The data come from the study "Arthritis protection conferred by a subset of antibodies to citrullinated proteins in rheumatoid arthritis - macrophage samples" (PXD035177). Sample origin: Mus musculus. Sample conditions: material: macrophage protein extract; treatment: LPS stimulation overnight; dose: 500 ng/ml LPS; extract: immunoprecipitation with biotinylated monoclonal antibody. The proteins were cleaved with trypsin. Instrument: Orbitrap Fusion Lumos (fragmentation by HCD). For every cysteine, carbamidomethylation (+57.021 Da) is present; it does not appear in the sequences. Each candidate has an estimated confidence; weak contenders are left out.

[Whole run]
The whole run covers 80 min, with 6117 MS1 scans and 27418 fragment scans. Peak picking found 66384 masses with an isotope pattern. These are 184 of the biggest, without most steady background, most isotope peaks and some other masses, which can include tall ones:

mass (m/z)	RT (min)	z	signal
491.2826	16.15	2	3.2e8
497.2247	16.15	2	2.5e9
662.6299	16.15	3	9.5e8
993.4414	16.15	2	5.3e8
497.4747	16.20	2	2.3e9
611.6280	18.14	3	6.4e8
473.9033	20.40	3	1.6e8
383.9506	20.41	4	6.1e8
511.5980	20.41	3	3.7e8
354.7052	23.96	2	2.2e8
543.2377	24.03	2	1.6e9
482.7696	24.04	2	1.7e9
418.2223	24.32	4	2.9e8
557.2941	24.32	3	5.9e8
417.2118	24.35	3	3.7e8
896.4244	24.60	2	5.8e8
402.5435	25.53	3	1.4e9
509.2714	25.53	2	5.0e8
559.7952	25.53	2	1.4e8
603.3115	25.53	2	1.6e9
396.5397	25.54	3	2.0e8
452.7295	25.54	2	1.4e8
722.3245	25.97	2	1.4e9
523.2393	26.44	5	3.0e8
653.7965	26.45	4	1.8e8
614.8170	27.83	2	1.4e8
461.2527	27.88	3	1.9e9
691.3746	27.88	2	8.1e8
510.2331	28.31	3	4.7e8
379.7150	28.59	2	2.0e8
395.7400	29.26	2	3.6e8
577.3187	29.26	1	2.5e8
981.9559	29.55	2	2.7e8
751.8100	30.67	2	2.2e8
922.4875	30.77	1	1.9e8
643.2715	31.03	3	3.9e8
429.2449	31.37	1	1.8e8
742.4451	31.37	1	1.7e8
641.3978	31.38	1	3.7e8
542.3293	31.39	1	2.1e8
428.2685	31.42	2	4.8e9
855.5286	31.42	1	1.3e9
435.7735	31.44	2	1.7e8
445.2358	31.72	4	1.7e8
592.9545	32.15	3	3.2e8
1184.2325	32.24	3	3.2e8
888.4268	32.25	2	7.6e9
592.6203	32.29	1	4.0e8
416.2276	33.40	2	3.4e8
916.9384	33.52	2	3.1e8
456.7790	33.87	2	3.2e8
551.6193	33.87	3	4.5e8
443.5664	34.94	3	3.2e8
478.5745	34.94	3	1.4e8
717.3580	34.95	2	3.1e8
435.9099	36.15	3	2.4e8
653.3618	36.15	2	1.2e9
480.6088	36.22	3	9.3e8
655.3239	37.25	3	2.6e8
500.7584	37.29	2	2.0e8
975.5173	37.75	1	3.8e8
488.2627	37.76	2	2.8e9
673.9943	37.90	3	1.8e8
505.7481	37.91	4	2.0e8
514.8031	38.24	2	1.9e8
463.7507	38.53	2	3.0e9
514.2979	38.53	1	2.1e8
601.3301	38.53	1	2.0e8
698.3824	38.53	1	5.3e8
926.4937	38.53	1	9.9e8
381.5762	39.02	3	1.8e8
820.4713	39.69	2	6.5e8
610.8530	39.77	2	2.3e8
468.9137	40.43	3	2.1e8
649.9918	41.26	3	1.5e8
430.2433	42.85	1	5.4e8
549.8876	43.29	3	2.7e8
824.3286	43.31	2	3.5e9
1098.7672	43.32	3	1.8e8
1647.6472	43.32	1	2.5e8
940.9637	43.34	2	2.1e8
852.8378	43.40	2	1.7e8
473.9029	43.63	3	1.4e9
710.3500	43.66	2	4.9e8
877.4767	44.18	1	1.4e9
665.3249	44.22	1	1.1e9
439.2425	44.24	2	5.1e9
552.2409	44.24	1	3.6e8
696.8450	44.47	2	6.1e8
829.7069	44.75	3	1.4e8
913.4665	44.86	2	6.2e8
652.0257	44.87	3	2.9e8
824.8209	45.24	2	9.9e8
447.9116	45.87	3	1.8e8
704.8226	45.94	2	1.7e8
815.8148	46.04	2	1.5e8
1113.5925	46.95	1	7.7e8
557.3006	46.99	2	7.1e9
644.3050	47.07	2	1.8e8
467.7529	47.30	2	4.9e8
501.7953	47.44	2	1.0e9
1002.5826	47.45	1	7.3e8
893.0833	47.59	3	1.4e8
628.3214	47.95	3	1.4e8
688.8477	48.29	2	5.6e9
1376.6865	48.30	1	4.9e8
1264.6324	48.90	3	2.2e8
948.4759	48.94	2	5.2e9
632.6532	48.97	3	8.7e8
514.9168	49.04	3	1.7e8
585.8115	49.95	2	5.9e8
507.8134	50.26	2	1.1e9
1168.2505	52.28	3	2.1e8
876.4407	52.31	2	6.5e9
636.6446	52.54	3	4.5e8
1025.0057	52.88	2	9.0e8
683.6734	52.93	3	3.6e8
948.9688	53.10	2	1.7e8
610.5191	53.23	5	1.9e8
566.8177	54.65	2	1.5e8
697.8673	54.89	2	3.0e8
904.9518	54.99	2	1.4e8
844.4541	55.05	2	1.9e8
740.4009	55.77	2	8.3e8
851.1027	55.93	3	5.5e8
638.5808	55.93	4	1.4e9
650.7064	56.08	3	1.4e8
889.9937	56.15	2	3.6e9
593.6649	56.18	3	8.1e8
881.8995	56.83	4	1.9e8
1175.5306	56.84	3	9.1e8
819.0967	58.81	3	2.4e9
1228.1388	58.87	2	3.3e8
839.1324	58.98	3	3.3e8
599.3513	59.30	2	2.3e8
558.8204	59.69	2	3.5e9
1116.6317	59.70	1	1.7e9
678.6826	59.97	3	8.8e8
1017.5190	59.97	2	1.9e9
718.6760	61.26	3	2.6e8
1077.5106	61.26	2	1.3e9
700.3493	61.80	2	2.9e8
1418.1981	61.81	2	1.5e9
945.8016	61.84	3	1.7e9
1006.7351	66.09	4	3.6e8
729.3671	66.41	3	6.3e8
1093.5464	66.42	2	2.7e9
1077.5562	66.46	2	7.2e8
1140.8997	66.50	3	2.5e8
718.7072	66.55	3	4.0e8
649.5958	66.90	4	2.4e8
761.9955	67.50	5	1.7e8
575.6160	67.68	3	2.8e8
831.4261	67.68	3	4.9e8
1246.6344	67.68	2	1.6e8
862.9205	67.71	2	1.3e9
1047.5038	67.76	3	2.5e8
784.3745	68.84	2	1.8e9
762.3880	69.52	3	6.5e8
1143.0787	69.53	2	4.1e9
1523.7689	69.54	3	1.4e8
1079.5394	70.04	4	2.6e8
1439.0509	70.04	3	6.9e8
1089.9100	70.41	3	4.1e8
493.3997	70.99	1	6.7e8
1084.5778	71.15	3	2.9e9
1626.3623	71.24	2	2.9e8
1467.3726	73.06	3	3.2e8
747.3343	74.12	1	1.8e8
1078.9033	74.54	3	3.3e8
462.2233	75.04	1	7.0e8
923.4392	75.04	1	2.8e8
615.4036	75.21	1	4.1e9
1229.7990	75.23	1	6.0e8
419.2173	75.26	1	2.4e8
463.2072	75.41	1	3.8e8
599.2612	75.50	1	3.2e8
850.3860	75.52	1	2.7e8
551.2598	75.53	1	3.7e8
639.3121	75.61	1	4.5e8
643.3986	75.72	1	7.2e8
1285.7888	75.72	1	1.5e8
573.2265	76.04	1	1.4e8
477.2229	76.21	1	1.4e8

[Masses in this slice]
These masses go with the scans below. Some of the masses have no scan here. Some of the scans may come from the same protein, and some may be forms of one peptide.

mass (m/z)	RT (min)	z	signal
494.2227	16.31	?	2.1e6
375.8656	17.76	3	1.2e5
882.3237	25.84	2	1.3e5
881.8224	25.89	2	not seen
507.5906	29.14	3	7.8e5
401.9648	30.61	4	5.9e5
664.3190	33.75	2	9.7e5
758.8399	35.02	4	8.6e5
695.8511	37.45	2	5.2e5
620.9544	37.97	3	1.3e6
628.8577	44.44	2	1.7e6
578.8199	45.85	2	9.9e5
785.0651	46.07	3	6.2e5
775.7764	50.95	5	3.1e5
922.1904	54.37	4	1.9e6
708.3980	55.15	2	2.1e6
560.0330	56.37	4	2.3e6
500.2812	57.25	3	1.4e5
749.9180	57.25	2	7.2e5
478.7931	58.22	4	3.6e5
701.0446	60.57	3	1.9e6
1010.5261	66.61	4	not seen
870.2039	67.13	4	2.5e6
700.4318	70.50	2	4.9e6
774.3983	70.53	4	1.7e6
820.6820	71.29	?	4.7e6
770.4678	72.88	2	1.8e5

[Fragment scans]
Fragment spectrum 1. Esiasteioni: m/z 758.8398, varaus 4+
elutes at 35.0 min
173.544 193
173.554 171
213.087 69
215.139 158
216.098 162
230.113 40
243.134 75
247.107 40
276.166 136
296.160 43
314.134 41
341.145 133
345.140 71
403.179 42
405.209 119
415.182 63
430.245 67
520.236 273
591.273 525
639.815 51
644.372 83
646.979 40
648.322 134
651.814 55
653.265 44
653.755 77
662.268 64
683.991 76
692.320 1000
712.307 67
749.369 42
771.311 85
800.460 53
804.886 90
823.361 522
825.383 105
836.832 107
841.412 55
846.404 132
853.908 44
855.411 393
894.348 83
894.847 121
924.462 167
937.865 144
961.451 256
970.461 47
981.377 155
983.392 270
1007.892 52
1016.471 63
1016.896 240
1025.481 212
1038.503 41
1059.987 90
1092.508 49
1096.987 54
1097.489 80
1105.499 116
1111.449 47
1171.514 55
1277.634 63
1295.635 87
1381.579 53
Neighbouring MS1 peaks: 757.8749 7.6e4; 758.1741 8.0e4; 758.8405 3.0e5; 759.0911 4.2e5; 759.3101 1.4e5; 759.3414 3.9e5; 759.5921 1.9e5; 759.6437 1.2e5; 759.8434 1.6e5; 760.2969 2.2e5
Ion assignments:
internal-PD 213.087
b2 216.098
y2 276.166
internal-EPS 314.134
internal-PDQ 341.145
b3 345.140
y7-H2O^2+ 403.179
y3 405.209
internal-PSET 415.182
y4 520.236
y5 591.273
b11-NH3^2+ 639.815
b11^2+ 648.322
y11-H2O^2+ 653.265
y11-NH3^2+ 653.755
y11^2+ 662.268
b18^3+ 683.991
y6 692.320
b6 712.307
b14^2+ 804.886
y7 823.361
b15-H2O^2+ 846.404
b15^2+ 855.411
b8 924.462
b17^2+ 961.451
y8 983.392
b18-H2O^2+ 1016.471
b18^2+ 1025.481
b9 1038.503
b19-NH3^2+ 1096.987
b19-NH3^2+ isotope 1097.489
b19^2+ 1105.499
y9 1111.449
b11-H2O 1277.634
b11 1295.635
Ranked matches: {"SQEMVHLVNKEPSETPDQCMTADETR": 0.99}

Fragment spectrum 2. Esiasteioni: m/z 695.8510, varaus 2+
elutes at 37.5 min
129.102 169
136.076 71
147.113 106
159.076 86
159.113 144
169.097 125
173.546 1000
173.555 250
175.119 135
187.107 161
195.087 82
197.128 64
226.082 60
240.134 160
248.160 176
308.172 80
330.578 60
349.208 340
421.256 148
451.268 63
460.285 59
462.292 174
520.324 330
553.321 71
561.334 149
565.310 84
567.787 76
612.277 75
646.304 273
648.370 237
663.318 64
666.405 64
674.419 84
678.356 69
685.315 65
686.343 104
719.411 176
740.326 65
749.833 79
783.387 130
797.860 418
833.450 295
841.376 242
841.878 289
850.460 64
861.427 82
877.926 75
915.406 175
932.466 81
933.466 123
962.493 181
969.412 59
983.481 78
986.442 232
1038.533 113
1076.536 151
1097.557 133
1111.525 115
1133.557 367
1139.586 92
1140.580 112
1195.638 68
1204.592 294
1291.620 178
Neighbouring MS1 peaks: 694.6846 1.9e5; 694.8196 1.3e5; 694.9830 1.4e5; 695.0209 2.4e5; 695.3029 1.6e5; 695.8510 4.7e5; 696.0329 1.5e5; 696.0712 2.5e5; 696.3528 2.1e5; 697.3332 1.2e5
Ion assignments:
y1-H2O 129.102
y1 147.113
a2 159.113
b2-H2O 169.097
b2 187.107
b3-H2O 240.134
y2 248.160
y3 349.208
y4 462.292
y5 648.370
y6 719.411
y7 833.450
y8 962.493
y9 1076.536
y10 1133.557
y11 1204.592
y12 1291.620
Ranked matches: {"VSAGNENAWLTTK": 0.99}
Apparently also in the isolation window: HGLLVPNNTTDQELQHIR (3+), giving y1 175.119, b2 195.087, b3 308.172, b4 421.256, b5 520.324, y4 553.321, y5 666.405, y8 1038.533, y9 1139.586

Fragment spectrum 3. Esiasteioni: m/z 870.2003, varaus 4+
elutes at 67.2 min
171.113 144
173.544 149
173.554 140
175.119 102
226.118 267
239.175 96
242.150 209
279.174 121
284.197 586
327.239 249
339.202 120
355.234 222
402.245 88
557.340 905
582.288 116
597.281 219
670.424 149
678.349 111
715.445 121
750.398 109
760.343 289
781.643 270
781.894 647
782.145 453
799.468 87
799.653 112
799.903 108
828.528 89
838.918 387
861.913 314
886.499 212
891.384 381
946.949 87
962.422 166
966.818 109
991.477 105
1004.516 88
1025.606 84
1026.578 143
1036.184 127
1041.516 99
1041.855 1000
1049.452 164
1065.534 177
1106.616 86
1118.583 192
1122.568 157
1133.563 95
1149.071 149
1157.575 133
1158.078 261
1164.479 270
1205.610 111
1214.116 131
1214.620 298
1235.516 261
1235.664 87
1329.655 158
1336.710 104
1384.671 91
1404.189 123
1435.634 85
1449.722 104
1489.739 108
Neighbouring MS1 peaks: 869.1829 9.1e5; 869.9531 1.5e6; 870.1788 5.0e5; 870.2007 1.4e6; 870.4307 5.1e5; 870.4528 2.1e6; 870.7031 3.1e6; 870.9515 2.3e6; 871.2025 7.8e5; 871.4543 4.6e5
Ion assignments:
b2 171.113
internal-GLA 242.150
b3 284.197
a4 327.239
internal-PQI 339.202
b4 355.234
internal-PQIQD 582.288
y24^3+ 966.818
y16^2+ 991.477
y26^3+ 1041.855
y27^3+ 1065.534
y9 1118.583
y19^2+ 1133.563
y23-NH3^2+ 1384.671
y24^2+ 1449.722
Ranked matches: {"LGLAPQIQDLYGKVDFTEEEINNMKIELEK": 0.90}
Apparently also in the isolation window: M(ox)PCTEDYLSLILNR (2+), giving y1 175.119, y3 402.245, y6 715.445, y7 828.528, y9 1106.616, y10 1235.664, y11 1336.710

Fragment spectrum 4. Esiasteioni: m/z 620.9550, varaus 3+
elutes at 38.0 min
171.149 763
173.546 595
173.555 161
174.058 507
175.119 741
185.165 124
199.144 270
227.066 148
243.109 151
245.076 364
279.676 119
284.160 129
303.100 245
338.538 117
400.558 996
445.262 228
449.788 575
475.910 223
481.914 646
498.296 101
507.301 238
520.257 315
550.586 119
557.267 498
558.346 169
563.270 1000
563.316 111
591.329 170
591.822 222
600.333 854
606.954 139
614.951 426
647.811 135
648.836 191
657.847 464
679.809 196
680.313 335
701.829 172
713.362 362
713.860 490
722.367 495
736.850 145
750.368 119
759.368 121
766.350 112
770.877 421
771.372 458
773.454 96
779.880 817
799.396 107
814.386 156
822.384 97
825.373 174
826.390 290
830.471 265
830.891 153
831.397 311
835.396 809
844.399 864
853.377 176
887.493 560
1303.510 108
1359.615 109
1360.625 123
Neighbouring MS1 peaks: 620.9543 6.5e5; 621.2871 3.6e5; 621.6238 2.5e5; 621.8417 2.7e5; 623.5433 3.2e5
Ion assignments:
b1 174.058
y1 175.119
internal-ED-H2O 227.066
internal-ED 245.076
y5^2+ 279.676
b2 303.100
y4 445.262
y8^2+ 449.788
y13^3+ 481.914
y9-H2O^2+ 498.296
y9^2+ 507.301
y14^3+ 520.257
y5 558.346
y15^3+ 563.270
y11-H2O^2+ 591.329
y11-NH3^2+ 591.822
y11^2+ 600.333
p-H2O^3+ 614.951
y12-H2O^2+ 648.836
y12^2+ 657.847
y13-H2O^2+ 713.362
y13-NH3^2+ 713.860
y13^2+ 722.367
y14-H2O^2+ 770.877
y14-NH3^2+ 771.372
y14^2+ 779.880
y15-H2O^2+ 835.396
y15^2+ 844.399
b11 1303.510
Ranked matches: {"(ac)-MEDEDGEDRALLGGRR": 0.99}
Apparently also in the isolation window: AGNLGGGVVTIER (2+), giving b3 243.109, y7 773.454, y8 830.471, y9 887.493

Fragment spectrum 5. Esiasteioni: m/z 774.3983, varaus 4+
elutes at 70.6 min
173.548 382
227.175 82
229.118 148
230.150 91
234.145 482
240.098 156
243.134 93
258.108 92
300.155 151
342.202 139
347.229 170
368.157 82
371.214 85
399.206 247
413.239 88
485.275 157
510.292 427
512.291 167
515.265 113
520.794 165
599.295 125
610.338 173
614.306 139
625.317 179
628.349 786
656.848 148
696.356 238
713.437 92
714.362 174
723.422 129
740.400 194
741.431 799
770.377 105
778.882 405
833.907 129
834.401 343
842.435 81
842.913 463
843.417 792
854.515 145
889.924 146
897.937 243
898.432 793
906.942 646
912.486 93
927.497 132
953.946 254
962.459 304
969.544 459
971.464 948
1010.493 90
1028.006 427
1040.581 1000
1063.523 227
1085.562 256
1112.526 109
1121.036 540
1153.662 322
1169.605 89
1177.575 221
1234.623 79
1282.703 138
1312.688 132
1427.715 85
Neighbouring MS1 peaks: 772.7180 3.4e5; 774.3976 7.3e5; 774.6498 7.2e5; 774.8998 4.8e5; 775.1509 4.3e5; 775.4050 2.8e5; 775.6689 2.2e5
Ion assignments:
internal-II 227.175
internal-LD 229.118
b2 230.150
y2 234.145
internal-EQ-H2O 240.098
internal-LE 243.134
internal-EQ 258.108
internal-LDA 300.155
internal-ILD 342.202
y3 347.229
internal-PMGI 399.206
internal-ILDA 413.239
b9^2+ 485.275
y4 510.292
internal-PMGII 512.291
b5 515.265
b10^2+ 520.794
b6-H2O 610.338
y5 625.317
b6 628.349
y11^2+ 656.848
y6 696.356
a7 713.437
y12^2+ 714.362
b7-H2O 723.422
b7 741.431
y13-NH3^2+ 770.377
y13^2+ 778.882
y14-H2O^2+ 833.907
y14-NH3^2+ 834.401
y14^2+ 842.913
y7 843.417
b8 854.515
y15-H2O^2+ 897.937
y15-NH3^2+ 898.432
y15^2+ 906.942
y16-H2O^2+ 962.459
b9 969.544
y16^2+ 971.464
y17^2+ 1028.006
b10 1040.581
y18^2+ 1063.523
y9 1085.562
y19-NH3^2+ 1112.526
y19^2+ 1121.036
b11 1153.662
y20^2+ 1177.575
b12 1282.703
y11 1312.688
y12 1427.715
Ranked matches: {"KTPMGIILDALEQQEDNINKFADYISK": 0.99}

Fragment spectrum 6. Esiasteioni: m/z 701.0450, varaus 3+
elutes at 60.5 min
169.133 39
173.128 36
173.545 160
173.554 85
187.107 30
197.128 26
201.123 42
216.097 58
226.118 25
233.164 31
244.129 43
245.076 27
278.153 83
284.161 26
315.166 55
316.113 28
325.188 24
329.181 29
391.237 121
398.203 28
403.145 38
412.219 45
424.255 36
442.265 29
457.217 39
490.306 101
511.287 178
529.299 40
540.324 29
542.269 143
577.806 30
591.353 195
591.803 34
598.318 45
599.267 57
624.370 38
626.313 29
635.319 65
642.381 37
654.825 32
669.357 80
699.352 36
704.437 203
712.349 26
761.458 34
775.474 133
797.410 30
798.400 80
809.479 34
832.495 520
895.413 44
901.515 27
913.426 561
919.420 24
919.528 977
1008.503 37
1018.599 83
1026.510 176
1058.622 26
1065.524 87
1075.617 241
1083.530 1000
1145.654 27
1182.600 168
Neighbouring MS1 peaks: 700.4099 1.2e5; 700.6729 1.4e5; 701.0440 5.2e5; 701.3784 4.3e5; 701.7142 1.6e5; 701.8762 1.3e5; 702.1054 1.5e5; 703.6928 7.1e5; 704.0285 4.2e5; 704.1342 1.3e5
Ion assignments:
internal-VSAA 329.181
y8 919.528
y9 1018.599
b13-H2O 1065.524
b13 1083.530
b14 1182.600
Ranked matches: {"AAVVSAAGGACPAVLQVAGLYR": 0.60}

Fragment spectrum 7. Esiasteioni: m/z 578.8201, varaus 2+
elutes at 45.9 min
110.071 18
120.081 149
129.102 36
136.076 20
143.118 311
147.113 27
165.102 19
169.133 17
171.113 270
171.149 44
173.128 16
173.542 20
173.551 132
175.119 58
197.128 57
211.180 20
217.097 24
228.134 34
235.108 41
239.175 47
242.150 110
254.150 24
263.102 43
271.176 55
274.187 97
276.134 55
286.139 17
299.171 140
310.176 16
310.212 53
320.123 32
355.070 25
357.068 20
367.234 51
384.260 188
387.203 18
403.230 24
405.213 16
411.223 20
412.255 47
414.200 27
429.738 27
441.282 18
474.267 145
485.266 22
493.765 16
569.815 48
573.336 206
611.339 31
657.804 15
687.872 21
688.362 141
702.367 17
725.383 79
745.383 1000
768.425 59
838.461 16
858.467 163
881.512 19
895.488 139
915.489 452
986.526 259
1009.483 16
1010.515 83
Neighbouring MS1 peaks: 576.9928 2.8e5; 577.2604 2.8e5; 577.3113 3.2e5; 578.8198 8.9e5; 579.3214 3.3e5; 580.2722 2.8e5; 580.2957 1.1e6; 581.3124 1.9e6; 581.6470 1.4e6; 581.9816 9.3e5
Ion assignments:
a2 143.118
b2 171.113
y1 175.119
internal-GLG 228.134
b3 242.150
a4 271.176
y2 274.187
internal-LGD 286.139
b4 299.171
a5 384.260
y3 403.230
b5 412.255
y8^2+ 429.738
y4 474.267
y10^2+ 493.765
p-H2O^2+ 569.815
y5 573.336
y6 688.362
y7 745.383
y8 858.467
y9 915.489
y10 986.526
Ranked matches: {"GIAGLGDVAEVR": 0.99}

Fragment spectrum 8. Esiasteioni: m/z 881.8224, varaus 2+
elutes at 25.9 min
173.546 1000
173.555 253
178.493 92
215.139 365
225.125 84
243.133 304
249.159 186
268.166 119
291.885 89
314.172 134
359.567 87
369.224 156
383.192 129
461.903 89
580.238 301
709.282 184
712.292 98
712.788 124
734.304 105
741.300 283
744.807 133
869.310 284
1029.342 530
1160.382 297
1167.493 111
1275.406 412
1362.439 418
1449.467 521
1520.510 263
Ion assignments:
a2 215.139
b2-H2O 225.125
b2 243.133
b3 314.172
b4-H2O 383.192
y5 580.238
y6 709.282
b7 734.304
y7 869.310
y8 1029.342
y9 1160.382
y10 1275.406
y11 1362.439
y12 1449.467
y13 1520.510
Ranked matches: {"ELASSDMCCESCGEK": 0.99}

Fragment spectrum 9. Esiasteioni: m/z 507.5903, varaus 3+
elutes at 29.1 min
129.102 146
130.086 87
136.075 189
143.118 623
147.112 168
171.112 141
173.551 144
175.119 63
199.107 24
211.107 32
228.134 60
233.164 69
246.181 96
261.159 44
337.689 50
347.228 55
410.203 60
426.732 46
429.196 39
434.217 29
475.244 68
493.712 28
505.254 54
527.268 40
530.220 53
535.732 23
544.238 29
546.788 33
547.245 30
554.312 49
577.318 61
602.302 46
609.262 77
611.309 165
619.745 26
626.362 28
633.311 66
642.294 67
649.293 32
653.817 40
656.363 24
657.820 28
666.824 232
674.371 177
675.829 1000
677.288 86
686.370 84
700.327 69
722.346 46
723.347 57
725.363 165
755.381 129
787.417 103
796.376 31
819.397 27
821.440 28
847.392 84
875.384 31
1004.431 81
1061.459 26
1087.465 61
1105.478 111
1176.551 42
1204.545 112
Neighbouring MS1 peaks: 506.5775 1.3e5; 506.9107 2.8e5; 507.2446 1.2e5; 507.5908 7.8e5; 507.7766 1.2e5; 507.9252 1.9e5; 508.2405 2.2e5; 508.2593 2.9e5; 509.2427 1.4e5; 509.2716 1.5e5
Ion assignments:
y1-H2O 129.102
y1-NH3 130.086
a2 143.118
y1 147.112
b2 171.112
internal-PT 199.107
y2 246.181
y6^2+ 337.689
y3 347.228
b4 429.196
internal-EERD 530.220
y9^2+ 546.788
y5 577.318
y10-H2O^2+ 602.302
y10^2+ 611.309
y6-H2O 656.363
y11-H2O^2+ 666.824
y6 674.371
y11^2+ 675.829
b6 700.327
y12^2+ 725.363
a7 819.397
y7 821.440
b7 847.392
Ranked matches: {"AVEERDFPTETVK": 0.99}

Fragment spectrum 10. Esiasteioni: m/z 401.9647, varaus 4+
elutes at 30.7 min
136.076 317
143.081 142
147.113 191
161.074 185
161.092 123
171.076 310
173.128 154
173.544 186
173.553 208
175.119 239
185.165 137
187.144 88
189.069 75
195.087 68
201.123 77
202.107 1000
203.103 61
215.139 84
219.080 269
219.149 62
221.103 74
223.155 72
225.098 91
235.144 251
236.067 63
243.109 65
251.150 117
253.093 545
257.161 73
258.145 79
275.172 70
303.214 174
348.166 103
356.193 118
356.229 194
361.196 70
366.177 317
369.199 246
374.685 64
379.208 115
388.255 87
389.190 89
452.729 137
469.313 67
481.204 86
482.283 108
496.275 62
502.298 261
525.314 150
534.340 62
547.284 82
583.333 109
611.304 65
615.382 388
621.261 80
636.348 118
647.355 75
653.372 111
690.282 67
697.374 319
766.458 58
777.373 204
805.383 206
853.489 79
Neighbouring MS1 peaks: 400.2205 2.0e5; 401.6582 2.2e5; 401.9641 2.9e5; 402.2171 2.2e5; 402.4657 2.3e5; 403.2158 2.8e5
Ion assignments:
y1 147.113
a2 201.123
y2-H2O 257.161
y2-NH3 258.145
y2 275.172
b3-H2O 348.166
b3 366.177
y3 388.255
y4 525.314
y5-NH3 636.348
y5 653.372
y6 766.458
y7 853.489
Ranked matches: {"LDHIDGTSLQHLQK": 0.90}

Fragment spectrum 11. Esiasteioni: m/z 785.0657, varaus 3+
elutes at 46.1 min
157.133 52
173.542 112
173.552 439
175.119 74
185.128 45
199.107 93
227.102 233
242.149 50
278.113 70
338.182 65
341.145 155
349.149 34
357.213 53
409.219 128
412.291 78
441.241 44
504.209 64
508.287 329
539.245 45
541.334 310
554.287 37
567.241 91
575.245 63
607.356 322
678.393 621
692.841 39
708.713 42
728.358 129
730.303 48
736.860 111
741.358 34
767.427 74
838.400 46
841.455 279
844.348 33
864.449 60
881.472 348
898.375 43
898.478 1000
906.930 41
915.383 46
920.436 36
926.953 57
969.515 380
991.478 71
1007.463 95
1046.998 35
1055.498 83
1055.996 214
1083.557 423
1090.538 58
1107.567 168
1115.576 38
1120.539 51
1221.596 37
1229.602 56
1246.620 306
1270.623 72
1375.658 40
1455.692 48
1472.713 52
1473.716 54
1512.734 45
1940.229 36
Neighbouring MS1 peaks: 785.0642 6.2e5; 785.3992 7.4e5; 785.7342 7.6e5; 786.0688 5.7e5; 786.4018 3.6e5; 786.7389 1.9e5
Ion assignments:
a2 157.133
y1 175.119
b2 185.128
internal-EP-CO 199.107
internal-EP 227.102
internal-YN 278.113
y2 338.182
internal-PEN 341.145
internal-YNA 349.149
internal-KVE 357.213
y3 409.219
b4 412.291
b8^2+ 441.241
internal-NPEY 504.209
y4 508.287
b5 541.334
b10^2+ 554.287
internal-PENPE 567.241
internal-PEYNA 575.245
y5 607.356
y6 678.393
b12^2+ 692.841
b13^2+ 728.358
internal-PENPEY 730.303
y13^2+ 736.860
b7 767.427
b15^2+ 838.400
y7 841.455
b8-NH3 864.449
b8 881.472
y8 898.478
y16^2+ 906.930
y9 969.515
y10 1083.557
b10-NH3 1090.538
b10 1107.567
y11-NH3 1229.602
y11 1246.620
b11 1270.623
y12 1375.658
y13 1472.713
y13 isotope 1473.716
b14 1512.734
Ranked matches: {"ALKVEPENPEYNAGYAVVAYR": 0.99}

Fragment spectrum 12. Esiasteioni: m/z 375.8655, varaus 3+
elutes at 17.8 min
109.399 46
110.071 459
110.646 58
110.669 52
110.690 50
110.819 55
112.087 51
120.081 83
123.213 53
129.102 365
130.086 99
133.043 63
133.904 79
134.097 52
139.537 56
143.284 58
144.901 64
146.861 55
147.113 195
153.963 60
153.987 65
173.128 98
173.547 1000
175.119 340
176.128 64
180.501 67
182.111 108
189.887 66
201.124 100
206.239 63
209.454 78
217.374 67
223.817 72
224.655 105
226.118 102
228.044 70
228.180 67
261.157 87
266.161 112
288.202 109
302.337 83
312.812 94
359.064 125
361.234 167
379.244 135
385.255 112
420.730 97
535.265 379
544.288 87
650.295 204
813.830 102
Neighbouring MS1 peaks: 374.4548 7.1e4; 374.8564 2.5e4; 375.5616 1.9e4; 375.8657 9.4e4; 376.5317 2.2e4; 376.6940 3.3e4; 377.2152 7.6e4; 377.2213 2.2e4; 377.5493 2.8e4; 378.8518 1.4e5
Ion assignments:
immonium H 110.071
immonium R-NH3 112.087
immonium C(cam) 133.043
y1 175.119
b2 266.161
y2 288.202
b3-H2O 361.234
b3 379.244
y4 535.265
y5 650.295
Ranked matches: {"HKLPDCSLR": 0.99}

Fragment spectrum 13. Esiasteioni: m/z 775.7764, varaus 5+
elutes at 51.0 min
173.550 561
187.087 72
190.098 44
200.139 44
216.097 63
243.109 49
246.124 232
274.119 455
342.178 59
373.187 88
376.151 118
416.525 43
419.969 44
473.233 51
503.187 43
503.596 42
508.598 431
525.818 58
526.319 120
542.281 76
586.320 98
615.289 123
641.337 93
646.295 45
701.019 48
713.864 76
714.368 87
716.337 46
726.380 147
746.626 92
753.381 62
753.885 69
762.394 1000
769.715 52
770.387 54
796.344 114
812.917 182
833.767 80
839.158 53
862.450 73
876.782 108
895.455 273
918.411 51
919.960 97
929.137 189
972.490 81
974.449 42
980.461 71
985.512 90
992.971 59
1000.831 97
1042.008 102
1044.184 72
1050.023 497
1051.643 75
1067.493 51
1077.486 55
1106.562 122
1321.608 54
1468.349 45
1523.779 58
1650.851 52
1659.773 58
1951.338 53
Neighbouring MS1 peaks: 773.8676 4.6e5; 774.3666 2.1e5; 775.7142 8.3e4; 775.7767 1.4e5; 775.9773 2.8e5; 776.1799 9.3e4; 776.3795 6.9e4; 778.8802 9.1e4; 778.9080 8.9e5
Ion assignments:
internal-SQ 216.097
internal-NQ 243.109
a2 246.124
b2 274.119
internal-VNQ 342.178
b3 373.187
internal-PYD 376.151
y13^3+ 508.598
y14^3+ 542.281
b5 615.289
y12^2+ 713.864
y12^2+ isotope 714.368
y13-NH3^2+ 753.885
y13^2+ 762.394
y14^2+ 812.917
y15^2+ 862.450
y24^3+ 895.455
y16^2+ 919.960
y25^3+ 929.137
y8 985.512
y27^3+ 1000.831
y18^2+ 1050.023
y19^2+ 1106.562
y13 1523.779
Ranked matches: {"SWVNQMESQTGEASKLPYDVTPEQALSHEEVKTR": 0.90}

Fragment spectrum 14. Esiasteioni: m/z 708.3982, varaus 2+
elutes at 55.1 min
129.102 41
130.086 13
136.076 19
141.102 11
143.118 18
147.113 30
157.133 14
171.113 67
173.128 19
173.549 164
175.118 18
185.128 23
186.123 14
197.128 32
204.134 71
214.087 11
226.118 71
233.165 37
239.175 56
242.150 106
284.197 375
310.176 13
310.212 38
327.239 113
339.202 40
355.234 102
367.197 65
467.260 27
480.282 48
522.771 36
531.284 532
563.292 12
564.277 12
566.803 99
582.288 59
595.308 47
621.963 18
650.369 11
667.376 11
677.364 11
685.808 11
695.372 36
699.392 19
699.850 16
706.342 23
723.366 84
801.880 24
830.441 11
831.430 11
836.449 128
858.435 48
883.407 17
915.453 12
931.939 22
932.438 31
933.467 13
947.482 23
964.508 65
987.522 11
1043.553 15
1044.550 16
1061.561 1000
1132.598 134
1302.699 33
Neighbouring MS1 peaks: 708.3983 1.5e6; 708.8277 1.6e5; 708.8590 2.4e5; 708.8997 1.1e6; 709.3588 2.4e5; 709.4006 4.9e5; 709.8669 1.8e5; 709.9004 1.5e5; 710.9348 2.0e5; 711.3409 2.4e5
Relative to scan 3, the neutral mass is about 2061.99 Da lighter. Shared peaks include scan 3's b2, b3 and b4.
Ion assignments:
y1-H2O 129.102
y1-NH3 130.086
immonium Y 136.076
a2 143.118
y1 147.113
internal-LA-CO 157.133
b2 171.113
internal-LA 185.128
y2-H2O 186.123
y2 204.134
internal-PQ 226.118
internal-QI 242.150
b3 284.197
a4 327.239
internal-PQI 339.202
b4 355.234
y3 367.197
internal-PQIQ 467.260
y4 480.282
y9-NH3^2+ 522.771
y9^2+ 531.284
y10^2+ 566.803
internal-PQIQD 582.288
y5 595.308
internal-PQIQDL 695.372
p-H2O^2+ 699.392
y6-NH3 706.342
y6 723.366
y7 836.449
y8-NH3 947.482
y8 964.508
y9-H2O 1043.553
y9-H2O isotope 1044.550
y9 1061.561
y10 1132.598
y12 1302.699
Ranked matches: {"LGLAPQIQDLYGK": 0.99}

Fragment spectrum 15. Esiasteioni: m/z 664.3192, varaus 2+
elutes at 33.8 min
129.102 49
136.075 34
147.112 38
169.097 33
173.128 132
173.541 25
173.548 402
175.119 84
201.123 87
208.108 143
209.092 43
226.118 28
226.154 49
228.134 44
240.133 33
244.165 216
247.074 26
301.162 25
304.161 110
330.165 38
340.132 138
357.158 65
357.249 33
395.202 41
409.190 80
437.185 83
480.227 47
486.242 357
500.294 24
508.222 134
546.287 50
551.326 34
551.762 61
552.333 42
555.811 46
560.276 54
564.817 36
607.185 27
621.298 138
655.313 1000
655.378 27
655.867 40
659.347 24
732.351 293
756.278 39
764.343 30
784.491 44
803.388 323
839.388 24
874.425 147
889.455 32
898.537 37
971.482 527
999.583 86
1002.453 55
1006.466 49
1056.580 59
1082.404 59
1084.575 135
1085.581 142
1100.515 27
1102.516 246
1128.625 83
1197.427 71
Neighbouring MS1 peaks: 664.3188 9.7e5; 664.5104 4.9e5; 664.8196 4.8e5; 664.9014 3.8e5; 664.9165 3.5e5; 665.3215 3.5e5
Ion assignments:
internal-PA 169.097
y1 175.119
b2-H2O 208.108
b2-NH3 209.092
b2 226.118
internal-PAA 240.133
y2 304.161
b3-NH3 340.132
b3 357.158
b4-NH3 437.185
y9^2+ 486.242
b5-NH3 508.222
y4 546.287
y10^2+ 551.762
p-H2O^2+ 655.313
y6 732.351
b8-H2O 764.343
y7 803.388
y8 874.425
y9 971.482
b10-H2O 1006.466
y10 1102.516
Ranked matches: {"QPMPAAGELEER": 0.99}

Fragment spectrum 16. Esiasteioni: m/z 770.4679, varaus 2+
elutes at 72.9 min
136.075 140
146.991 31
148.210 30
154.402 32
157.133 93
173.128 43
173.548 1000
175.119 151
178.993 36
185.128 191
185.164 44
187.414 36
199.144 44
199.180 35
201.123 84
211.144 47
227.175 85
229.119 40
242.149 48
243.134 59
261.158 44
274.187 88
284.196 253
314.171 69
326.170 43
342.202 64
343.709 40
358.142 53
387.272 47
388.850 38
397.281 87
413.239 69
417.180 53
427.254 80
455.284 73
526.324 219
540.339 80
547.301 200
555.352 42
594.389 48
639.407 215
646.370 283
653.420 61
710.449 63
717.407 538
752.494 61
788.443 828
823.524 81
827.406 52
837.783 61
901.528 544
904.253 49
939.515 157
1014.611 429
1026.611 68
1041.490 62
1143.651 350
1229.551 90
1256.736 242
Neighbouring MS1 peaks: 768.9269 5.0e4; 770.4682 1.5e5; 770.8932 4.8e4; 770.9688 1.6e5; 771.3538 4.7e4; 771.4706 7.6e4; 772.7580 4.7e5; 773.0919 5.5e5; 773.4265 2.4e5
Ion assignments:
a2 157.133
y1 175.119
b2 185.128
internal-LL-CO 199.180
internal-LL 227.175
internal-AAV 242.149
internal-LE 243.134
y2 274.187
b3 284.196
internal-VLE 342.202
y3 387.272
b4 397.281
internal-ELLA 427.254
internal-LVLE 455.284
b5 526.324
y4 547.301
b6 639.407
y5 646.370
y6 717.407
b7 752.494
y7 788.443
b8 823.524
y8 901.528
y9 1014.611
y10 1143.651
y11 1256.736
Ranked matches: {"ALVLELLAAVCLVR": 0.99}

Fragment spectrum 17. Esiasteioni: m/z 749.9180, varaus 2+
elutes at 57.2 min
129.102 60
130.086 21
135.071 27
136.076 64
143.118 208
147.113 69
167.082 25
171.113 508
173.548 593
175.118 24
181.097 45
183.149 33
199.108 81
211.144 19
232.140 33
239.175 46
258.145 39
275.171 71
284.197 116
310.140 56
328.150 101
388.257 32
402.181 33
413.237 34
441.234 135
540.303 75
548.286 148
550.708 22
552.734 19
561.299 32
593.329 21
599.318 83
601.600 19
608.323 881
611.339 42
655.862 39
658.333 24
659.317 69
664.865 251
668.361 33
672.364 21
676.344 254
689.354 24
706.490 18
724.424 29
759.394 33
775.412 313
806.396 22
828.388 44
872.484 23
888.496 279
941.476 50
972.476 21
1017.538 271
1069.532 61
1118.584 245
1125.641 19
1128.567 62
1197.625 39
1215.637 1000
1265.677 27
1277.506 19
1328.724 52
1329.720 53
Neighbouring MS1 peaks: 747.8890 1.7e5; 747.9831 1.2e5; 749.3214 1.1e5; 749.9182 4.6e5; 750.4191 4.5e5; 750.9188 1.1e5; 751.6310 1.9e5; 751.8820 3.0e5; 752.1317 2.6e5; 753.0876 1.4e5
Ion assignments:
y1-H2O 129.102
y1-NH3 130.086
a2 143.118
y1 147.113
b2 171.113
internal-PT-H2O 181.097
internal-LP-CO 183.149
internal-PT 199.108
internal-LP 211.144
y2-NH3 258.145
y2 275.171
b3 284.197
internal-PTE-H2O 310.140
internal-PTE 328.150
y3 388.257
internal-QCL 402.181
internal-LPTE 441.234
internal-PTELV 540.303
y4 548.286
b6-H2O 593.329
y10-H2O^2+ 599.318
y10^2+ 608.323
b6 611.339
y11-H2O^2+ 655.862
y5-NH3 659.317
y11^2+ 664.865
internal-PTELVQ 668.361
y5 676.344
b7 724.424
y6 775.412
y7 888.496
y8 1017.538
y9 1118.584
y10-H2O 1197.625
y10 1215.637
y11 1328.724
y11 isotope 1329.720
Ranked matches: {"AVLPTELVQCLQK": 0.99}

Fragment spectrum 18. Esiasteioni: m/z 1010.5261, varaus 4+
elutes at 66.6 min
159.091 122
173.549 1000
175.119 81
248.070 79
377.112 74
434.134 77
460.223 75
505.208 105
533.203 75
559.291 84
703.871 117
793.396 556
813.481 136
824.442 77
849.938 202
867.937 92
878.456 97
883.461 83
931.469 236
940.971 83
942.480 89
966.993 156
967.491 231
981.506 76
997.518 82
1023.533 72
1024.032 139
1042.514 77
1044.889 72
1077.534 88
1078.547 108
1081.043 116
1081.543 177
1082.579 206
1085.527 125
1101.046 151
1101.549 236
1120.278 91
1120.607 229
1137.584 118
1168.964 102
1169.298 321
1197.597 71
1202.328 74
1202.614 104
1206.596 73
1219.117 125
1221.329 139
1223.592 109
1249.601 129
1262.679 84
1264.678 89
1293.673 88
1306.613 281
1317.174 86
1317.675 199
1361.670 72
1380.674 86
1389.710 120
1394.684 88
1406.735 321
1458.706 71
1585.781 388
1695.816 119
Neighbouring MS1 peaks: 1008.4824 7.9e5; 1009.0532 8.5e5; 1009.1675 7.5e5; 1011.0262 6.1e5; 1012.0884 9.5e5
Ion assignments:
y1 175.119
b16^2+ 703.871
y15^2+ 793.396
y6 824.442
y16^2+ 849.938
y24^3+ 878.456
b19^2+ 883.461
y17^2+ 931.469
y18^2+ 966.993
y18^2+ isotope 967.491
b21^2+ 997.518
y19^2+ 1023.533
y19^2+ isotope 1024.032
y20^2+ 1081.043
y20^2+ isotope 1081.543
b12 1120.607
y21^2+ 1137.584
y22^2+ 1219.117
b14 1262.679
y24^2+ 1317.174
y11 1317.675
b16-NH3 1389.710
b16 1406.735
y15 1585.781
Ranked matches: {"LSSGPSGRPAPLAAGSPVYLDLAYLPGGGAGHLDQNFFLR": 0.90}

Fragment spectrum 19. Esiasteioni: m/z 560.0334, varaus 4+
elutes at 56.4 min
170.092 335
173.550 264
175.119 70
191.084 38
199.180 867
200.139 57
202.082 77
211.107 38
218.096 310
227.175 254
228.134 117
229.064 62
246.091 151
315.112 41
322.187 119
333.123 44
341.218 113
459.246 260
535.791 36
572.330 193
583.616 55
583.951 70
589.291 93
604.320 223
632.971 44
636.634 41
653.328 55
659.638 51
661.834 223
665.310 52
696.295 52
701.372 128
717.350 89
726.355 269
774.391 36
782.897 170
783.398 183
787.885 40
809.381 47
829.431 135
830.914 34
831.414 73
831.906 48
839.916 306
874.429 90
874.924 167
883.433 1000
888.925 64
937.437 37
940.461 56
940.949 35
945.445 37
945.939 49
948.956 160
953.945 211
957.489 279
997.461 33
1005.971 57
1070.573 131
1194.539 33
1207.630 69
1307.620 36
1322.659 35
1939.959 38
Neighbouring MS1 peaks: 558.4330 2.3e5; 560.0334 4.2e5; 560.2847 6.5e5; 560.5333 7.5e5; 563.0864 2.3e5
Ion assignments:
y1 175.119
a2 199.180
internal-LN-CO 200.139
internal-SN 202.082
internal-NM-CO 218.096
b2 227.175
internal-LN 228.134
internal-NM 246.091
internal-NMS-H2O 315.112
y2 322.187
internal-NMS 333.123
b3 341.218
y3 459.246
y8^2+ 535.791
y4 572.330
y14^3+ 589.291
y9^2+ 604.320
y15^3+ 632.971
y10^2+ 661.834
y5 701.372
y11-H2O^2+ 717.350
y11^2+ 726.355
y12^2+ 782.897
y12^2+ isotope 783.398
y6 829.431
y13-H2O^2+ 830.914
y13^2+ 839.916
y14-H2O^2+ 874.429
y14-NH3^2+ 874.924
y14^2+ 883.433
y7-NH3 940.461
y15^2+ 948.956
y7 957.489
y16-NH3^2+ 997.461
y16^2+ 1005.971
y8 1070.573
y9 1207.630
y10 1322.659
Ranked matches: {"LLNMSNLEDHIQQEIHFR": 0.99}

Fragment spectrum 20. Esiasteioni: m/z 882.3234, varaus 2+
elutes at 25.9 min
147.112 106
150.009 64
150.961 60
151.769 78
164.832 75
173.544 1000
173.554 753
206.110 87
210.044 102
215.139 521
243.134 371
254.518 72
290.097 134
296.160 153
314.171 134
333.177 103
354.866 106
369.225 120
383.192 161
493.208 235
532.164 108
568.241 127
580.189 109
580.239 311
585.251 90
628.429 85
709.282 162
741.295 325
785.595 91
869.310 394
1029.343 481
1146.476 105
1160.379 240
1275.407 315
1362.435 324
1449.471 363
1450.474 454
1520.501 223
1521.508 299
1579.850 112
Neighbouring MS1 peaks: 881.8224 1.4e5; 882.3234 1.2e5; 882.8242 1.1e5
Ion assignments:
y1 147.112
a2 215.139
b2 243.134
internal-SSD 290.097
b3-H2O 296.160
b3 314.171
y3 333.177
b4-H2O 383.192
y4 493.208
y5 580.239
b6-H2O 585.251
y6 709.282
y7 869.310
y8 1029.343
y9 1160.379
y10 1275.407
y11 1362.435
y12 1449.471
y12 isotope 1450.474
y13 1520.501
y13 isotope 1521.508
Ranked matches: {"ELASSDMCCESCGEK picked at isotope +1": 0.99}

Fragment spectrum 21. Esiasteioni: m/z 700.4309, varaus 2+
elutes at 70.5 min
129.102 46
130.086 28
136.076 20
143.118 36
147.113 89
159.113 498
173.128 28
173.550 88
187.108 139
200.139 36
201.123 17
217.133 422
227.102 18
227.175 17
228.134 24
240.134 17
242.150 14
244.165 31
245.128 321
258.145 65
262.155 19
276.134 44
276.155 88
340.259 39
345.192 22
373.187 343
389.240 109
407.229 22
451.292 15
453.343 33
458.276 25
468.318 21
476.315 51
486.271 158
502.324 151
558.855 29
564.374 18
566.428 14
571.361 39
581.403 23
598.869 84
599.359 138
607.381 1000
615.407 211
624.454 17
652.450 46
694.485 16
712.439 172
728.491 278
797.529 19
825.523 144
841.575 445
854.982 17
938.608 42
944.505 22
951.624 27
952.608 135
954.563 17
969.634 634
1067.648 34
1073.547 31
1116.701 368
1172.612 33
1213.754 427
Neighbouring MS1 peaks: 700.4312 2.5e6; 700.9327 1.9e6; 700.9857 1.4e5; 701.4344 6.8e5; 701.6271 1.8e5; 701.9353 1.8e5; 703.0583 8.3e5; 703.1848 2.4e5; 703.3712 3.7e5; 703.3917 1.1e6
Ion assignments:
y1-H2O 129.102
y1-NH3 130.086
y1 147.113
a2 159.113
b2 187.108
internal-PF-CO 217.133
internal-LL 227.175
internal-QL 242.150
internal-PF 245.128
y2-H2O 258.145
internal-FQ 276.134
y2 276.155
internal-LLL 340.259
internal-PFQ 373.187
y3 389.240
internal-LLLL 453.343
internal-QLLL 468.318
y8-H2O^2+ 476.315
internal-PFQL 486.271
y4 502.324
y9^2+ 558.855
y10-NH3^2+ 598.869
internal-PFQLL 599.359
y10^2+ 607.381
y5 615.407
internal-PFQLLL 712.439
y6 728.491
y7 841.575
y8-H2O 951.624
y8-NH3 952.608
y8 969.634
y9 1116.701
y10 1213.754
Ranked matches: {"SVPFQLLLLLEK": 0.99}

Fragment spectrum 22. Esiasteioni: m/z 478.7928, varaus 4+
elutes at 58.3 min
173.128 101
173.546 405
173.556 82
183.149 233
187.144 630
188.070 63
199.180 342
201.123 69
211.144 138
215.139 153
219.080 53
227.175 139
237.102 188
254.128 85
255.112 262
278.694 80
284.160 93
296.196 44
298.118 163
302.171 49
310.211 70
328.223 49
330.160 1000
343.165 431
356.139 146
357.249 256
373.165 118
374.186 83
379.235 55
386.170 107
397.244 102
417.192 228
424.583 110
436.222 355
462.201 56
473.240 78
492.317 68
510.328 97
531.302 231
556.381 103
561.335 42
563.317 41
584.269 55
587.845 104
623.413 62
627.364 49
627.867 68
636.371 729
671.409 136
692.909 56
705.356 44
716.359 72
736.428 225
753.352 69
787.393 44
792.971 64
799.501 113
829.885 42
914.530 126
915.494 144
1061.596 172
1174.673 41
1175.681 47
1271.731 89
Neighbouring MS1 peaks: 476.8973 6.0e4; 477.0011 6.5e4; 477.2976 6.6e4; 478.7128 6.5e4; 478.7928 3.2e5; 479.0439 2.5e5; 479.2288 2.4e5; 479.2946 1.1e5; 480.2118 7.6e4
Ion assignments:
a2 199.180
b2 227.175
y5^2+ 278.694
internal-TLS-H2O 284.160
internal-TLS 302.171
b3-H2O 310.211
b3 328.223
y3 357.249
y11^3+ 424.583
internal-PLFD 473.240
b5-H2O 510.328
y9^2+ 531.302
y5 556.381
y10^2+ 587.845
b6-H2O 623.413
y11-H2O^2+ 627.364
y11-H2O^2+ isotope 627.867
y11^2+ 636.371
y6 671.409
y12^2+ 692.909
internal-PLFDKD 716.359
y13^2+ 736.428
y14^2+ 792.971
y7 799.501
y8 914.530
y9 1061.596
y10 1174.673
y10 isotope 1175.681
y11 1271.731
Ranked matches: {"LLTLSLPLFDKDAKPLK": 0.99}

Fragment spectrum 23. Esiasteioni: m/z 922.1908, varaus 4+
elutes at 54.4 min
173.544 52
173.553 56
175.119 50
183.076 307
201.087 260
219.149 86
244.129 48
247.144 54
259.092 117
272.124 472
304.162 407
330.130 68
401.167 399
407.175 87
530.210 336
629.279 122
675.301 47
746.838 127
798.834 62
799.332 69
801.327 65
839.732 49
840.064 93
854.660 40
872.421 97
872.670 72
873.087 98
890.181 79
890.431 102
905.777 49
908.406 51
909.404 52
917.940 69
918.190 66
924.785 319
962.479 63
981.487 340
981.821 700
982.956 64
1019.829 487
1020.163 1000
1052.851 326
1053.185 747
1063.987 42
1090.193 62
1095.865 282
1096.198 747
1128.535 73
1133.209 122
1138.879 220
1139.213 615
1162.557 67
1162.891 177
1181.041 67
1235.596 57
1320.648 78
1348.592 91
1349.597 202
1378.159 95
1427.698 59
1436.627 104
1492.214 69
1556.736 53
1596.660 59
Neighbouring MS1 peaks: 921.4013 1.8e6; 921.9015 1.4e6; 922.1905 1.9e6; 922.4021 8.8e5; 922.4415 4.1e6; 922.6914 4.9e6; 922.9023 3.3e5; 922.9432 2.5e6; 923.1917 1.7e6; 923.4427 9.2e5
Ion assignments:
y1 175.119
b2-H2O 183.076
b2 201.087
a3 244.129
internal-EE 259.092
b3 272.124
y2 304.162
internal-AEE 330.130
b4 401.167
b5 530.210
b6 629.279
y12^2+ 746.838
b8 801.327
y21^3+ 839.732
y21^3+ isotope 840.064
b17^2+ 890.431
y23^3+ 905.777
p-NH3^4+ 917.940
p-NH3^4+ isotope 918.190
y24^3+ 924.785
y25^3+ 962.479
y26^3+ 981.487
y26^3+ isotope 981.821
y27^3+ 1019.829
y27^3+ isotope 1020.163
y28^3+ 1052.851
y28^3+ isotope 1053.185
y18^2+ 1063.987
y29^3+ 1095.865
y29^3+ isotope 1096.198
y30^3+ 1138.879
y30^3+ isotope 1139.213
y31^3+ 1162.557
y31^3+ isotope 1162.891
y20^2+ 1181.041
y24-NH3^2+ 1378.159
Ranked matches: {"(ac)-SAAEEVDGLGVVRPHYGSVLDNERLTAEEMDER": 0.99}

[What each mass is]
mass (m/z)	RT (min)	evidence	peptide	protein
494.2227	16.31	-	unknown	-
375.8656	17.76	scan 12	HKLPDCSLR	Tut7
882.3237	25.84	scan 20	ELASSDMCCESCGEK picked at isotope +1	Usp18
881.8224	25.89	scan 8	ELASSDMCCESCGEK	Usp18
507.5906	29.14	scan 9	AVEERDFPTETVK	Ifrd1
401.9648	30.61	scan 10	LDHIDGTSLQHLQK	Ifit1bl1
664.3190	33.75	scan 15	QPMPAAGELEER	Fmnl1
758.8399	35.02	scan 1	SQEMVHLVNKEPSETPDQCMTADETR	Cd44
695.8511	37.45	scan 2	VSAGNENAWLTTK	Tut7
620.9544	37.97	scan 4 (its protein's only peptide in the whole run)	(ac)-MEDEDGEDRALLGGRR	Mfsd1 (rests on one peptide)
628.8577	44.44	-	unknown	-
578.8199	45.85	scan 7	GIAGLGDVAEVR	Pygb
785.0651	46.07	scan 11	ALKVEPENPEYNAGYAVVAYR	Ifit1bl1
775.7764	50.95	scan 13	SWVNQMESQTGEASKLPYDVTPEQALSHEEVKTR	Iqgap1
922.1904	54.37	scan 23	(ac)-SAAEEVDGLGVVRPHYGSVLDNERLTAEEMDER	Iqgap1
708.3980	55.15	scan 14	LGLAPQIQDLYGK	Iqgap1
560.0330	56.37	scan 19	LLNMSNLEDHIQQEIHFR	Ifit1bl1
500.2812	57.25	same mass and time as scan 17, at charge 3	AVLPTELVQCLQK	Usp18
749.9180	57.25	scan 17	AVLPTELVQCLQK	Usp18
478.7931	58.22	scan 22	LLTLSLPLFDKDAKPLK	Usp18
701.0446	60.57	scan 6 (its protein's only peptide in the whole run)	AAVVSAAGGACPAVLQVAGLYR (uncertain)	Atpaf1, if the peptide is right (rests on one peptide)
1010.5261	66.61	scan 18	LSSGPSGRPAPLAAGSPVYLDLAYLPGGGAGHLDQNFFLR	Map1s
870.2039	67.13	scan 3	LGLAPQIQDLYGKVDFTEEEINNMKIELEK	Iqgap1
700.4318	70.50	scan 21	SVPFQLLLLLEK	Usp18
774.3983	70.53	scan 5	KTPMGIILDALEQQEDNINKFADYISK	Arl6ip5
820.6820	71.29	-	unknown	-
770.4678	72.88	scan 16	ALVLELLAAVCLVR	Fmnl1 (or a close relative)

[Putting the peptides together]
- Scans 2 and 12: 2 peptides of Terminal uridylyltransferase 7 (Tut7, Q5BLK4). These scans cover residues 329-337 and 409-421 of its 1491 residues.
- Scans 3, 13, 14 and 23: 4 peptides of Ras GTPase-activating-like protein IQGAP1 (Iqgap1, Q9JKF1). These scans cover residues 2-34, 162-191 and 1097-1130 of its 1657 residues.
- Scans 8, 17, 20, 21 and 22: 4 peptides of Ubl carboxyl-terminal hydrolase 18 (Usp18, Q9WTV6). These scans cover residues 95-106, 114-126, 188-204 and 218-232 of its 368 residues.
- Scans 10, 11 and 19: 3 peptides of Interferon induced protein with tetratricpeptide repeats 1B like 1 (Ifit1bl1, E9PXF7). These scans cover residues 172-206 and 364-381 of its 470 residues.
- Scans 15 and 16: 2 peptides of Formin-like protein 1 (Fmnl1, Q9JL26). These scans cover residues 27-38 and 269-282 of its 1094 residues. 1 of the peptides could also come from a close relative.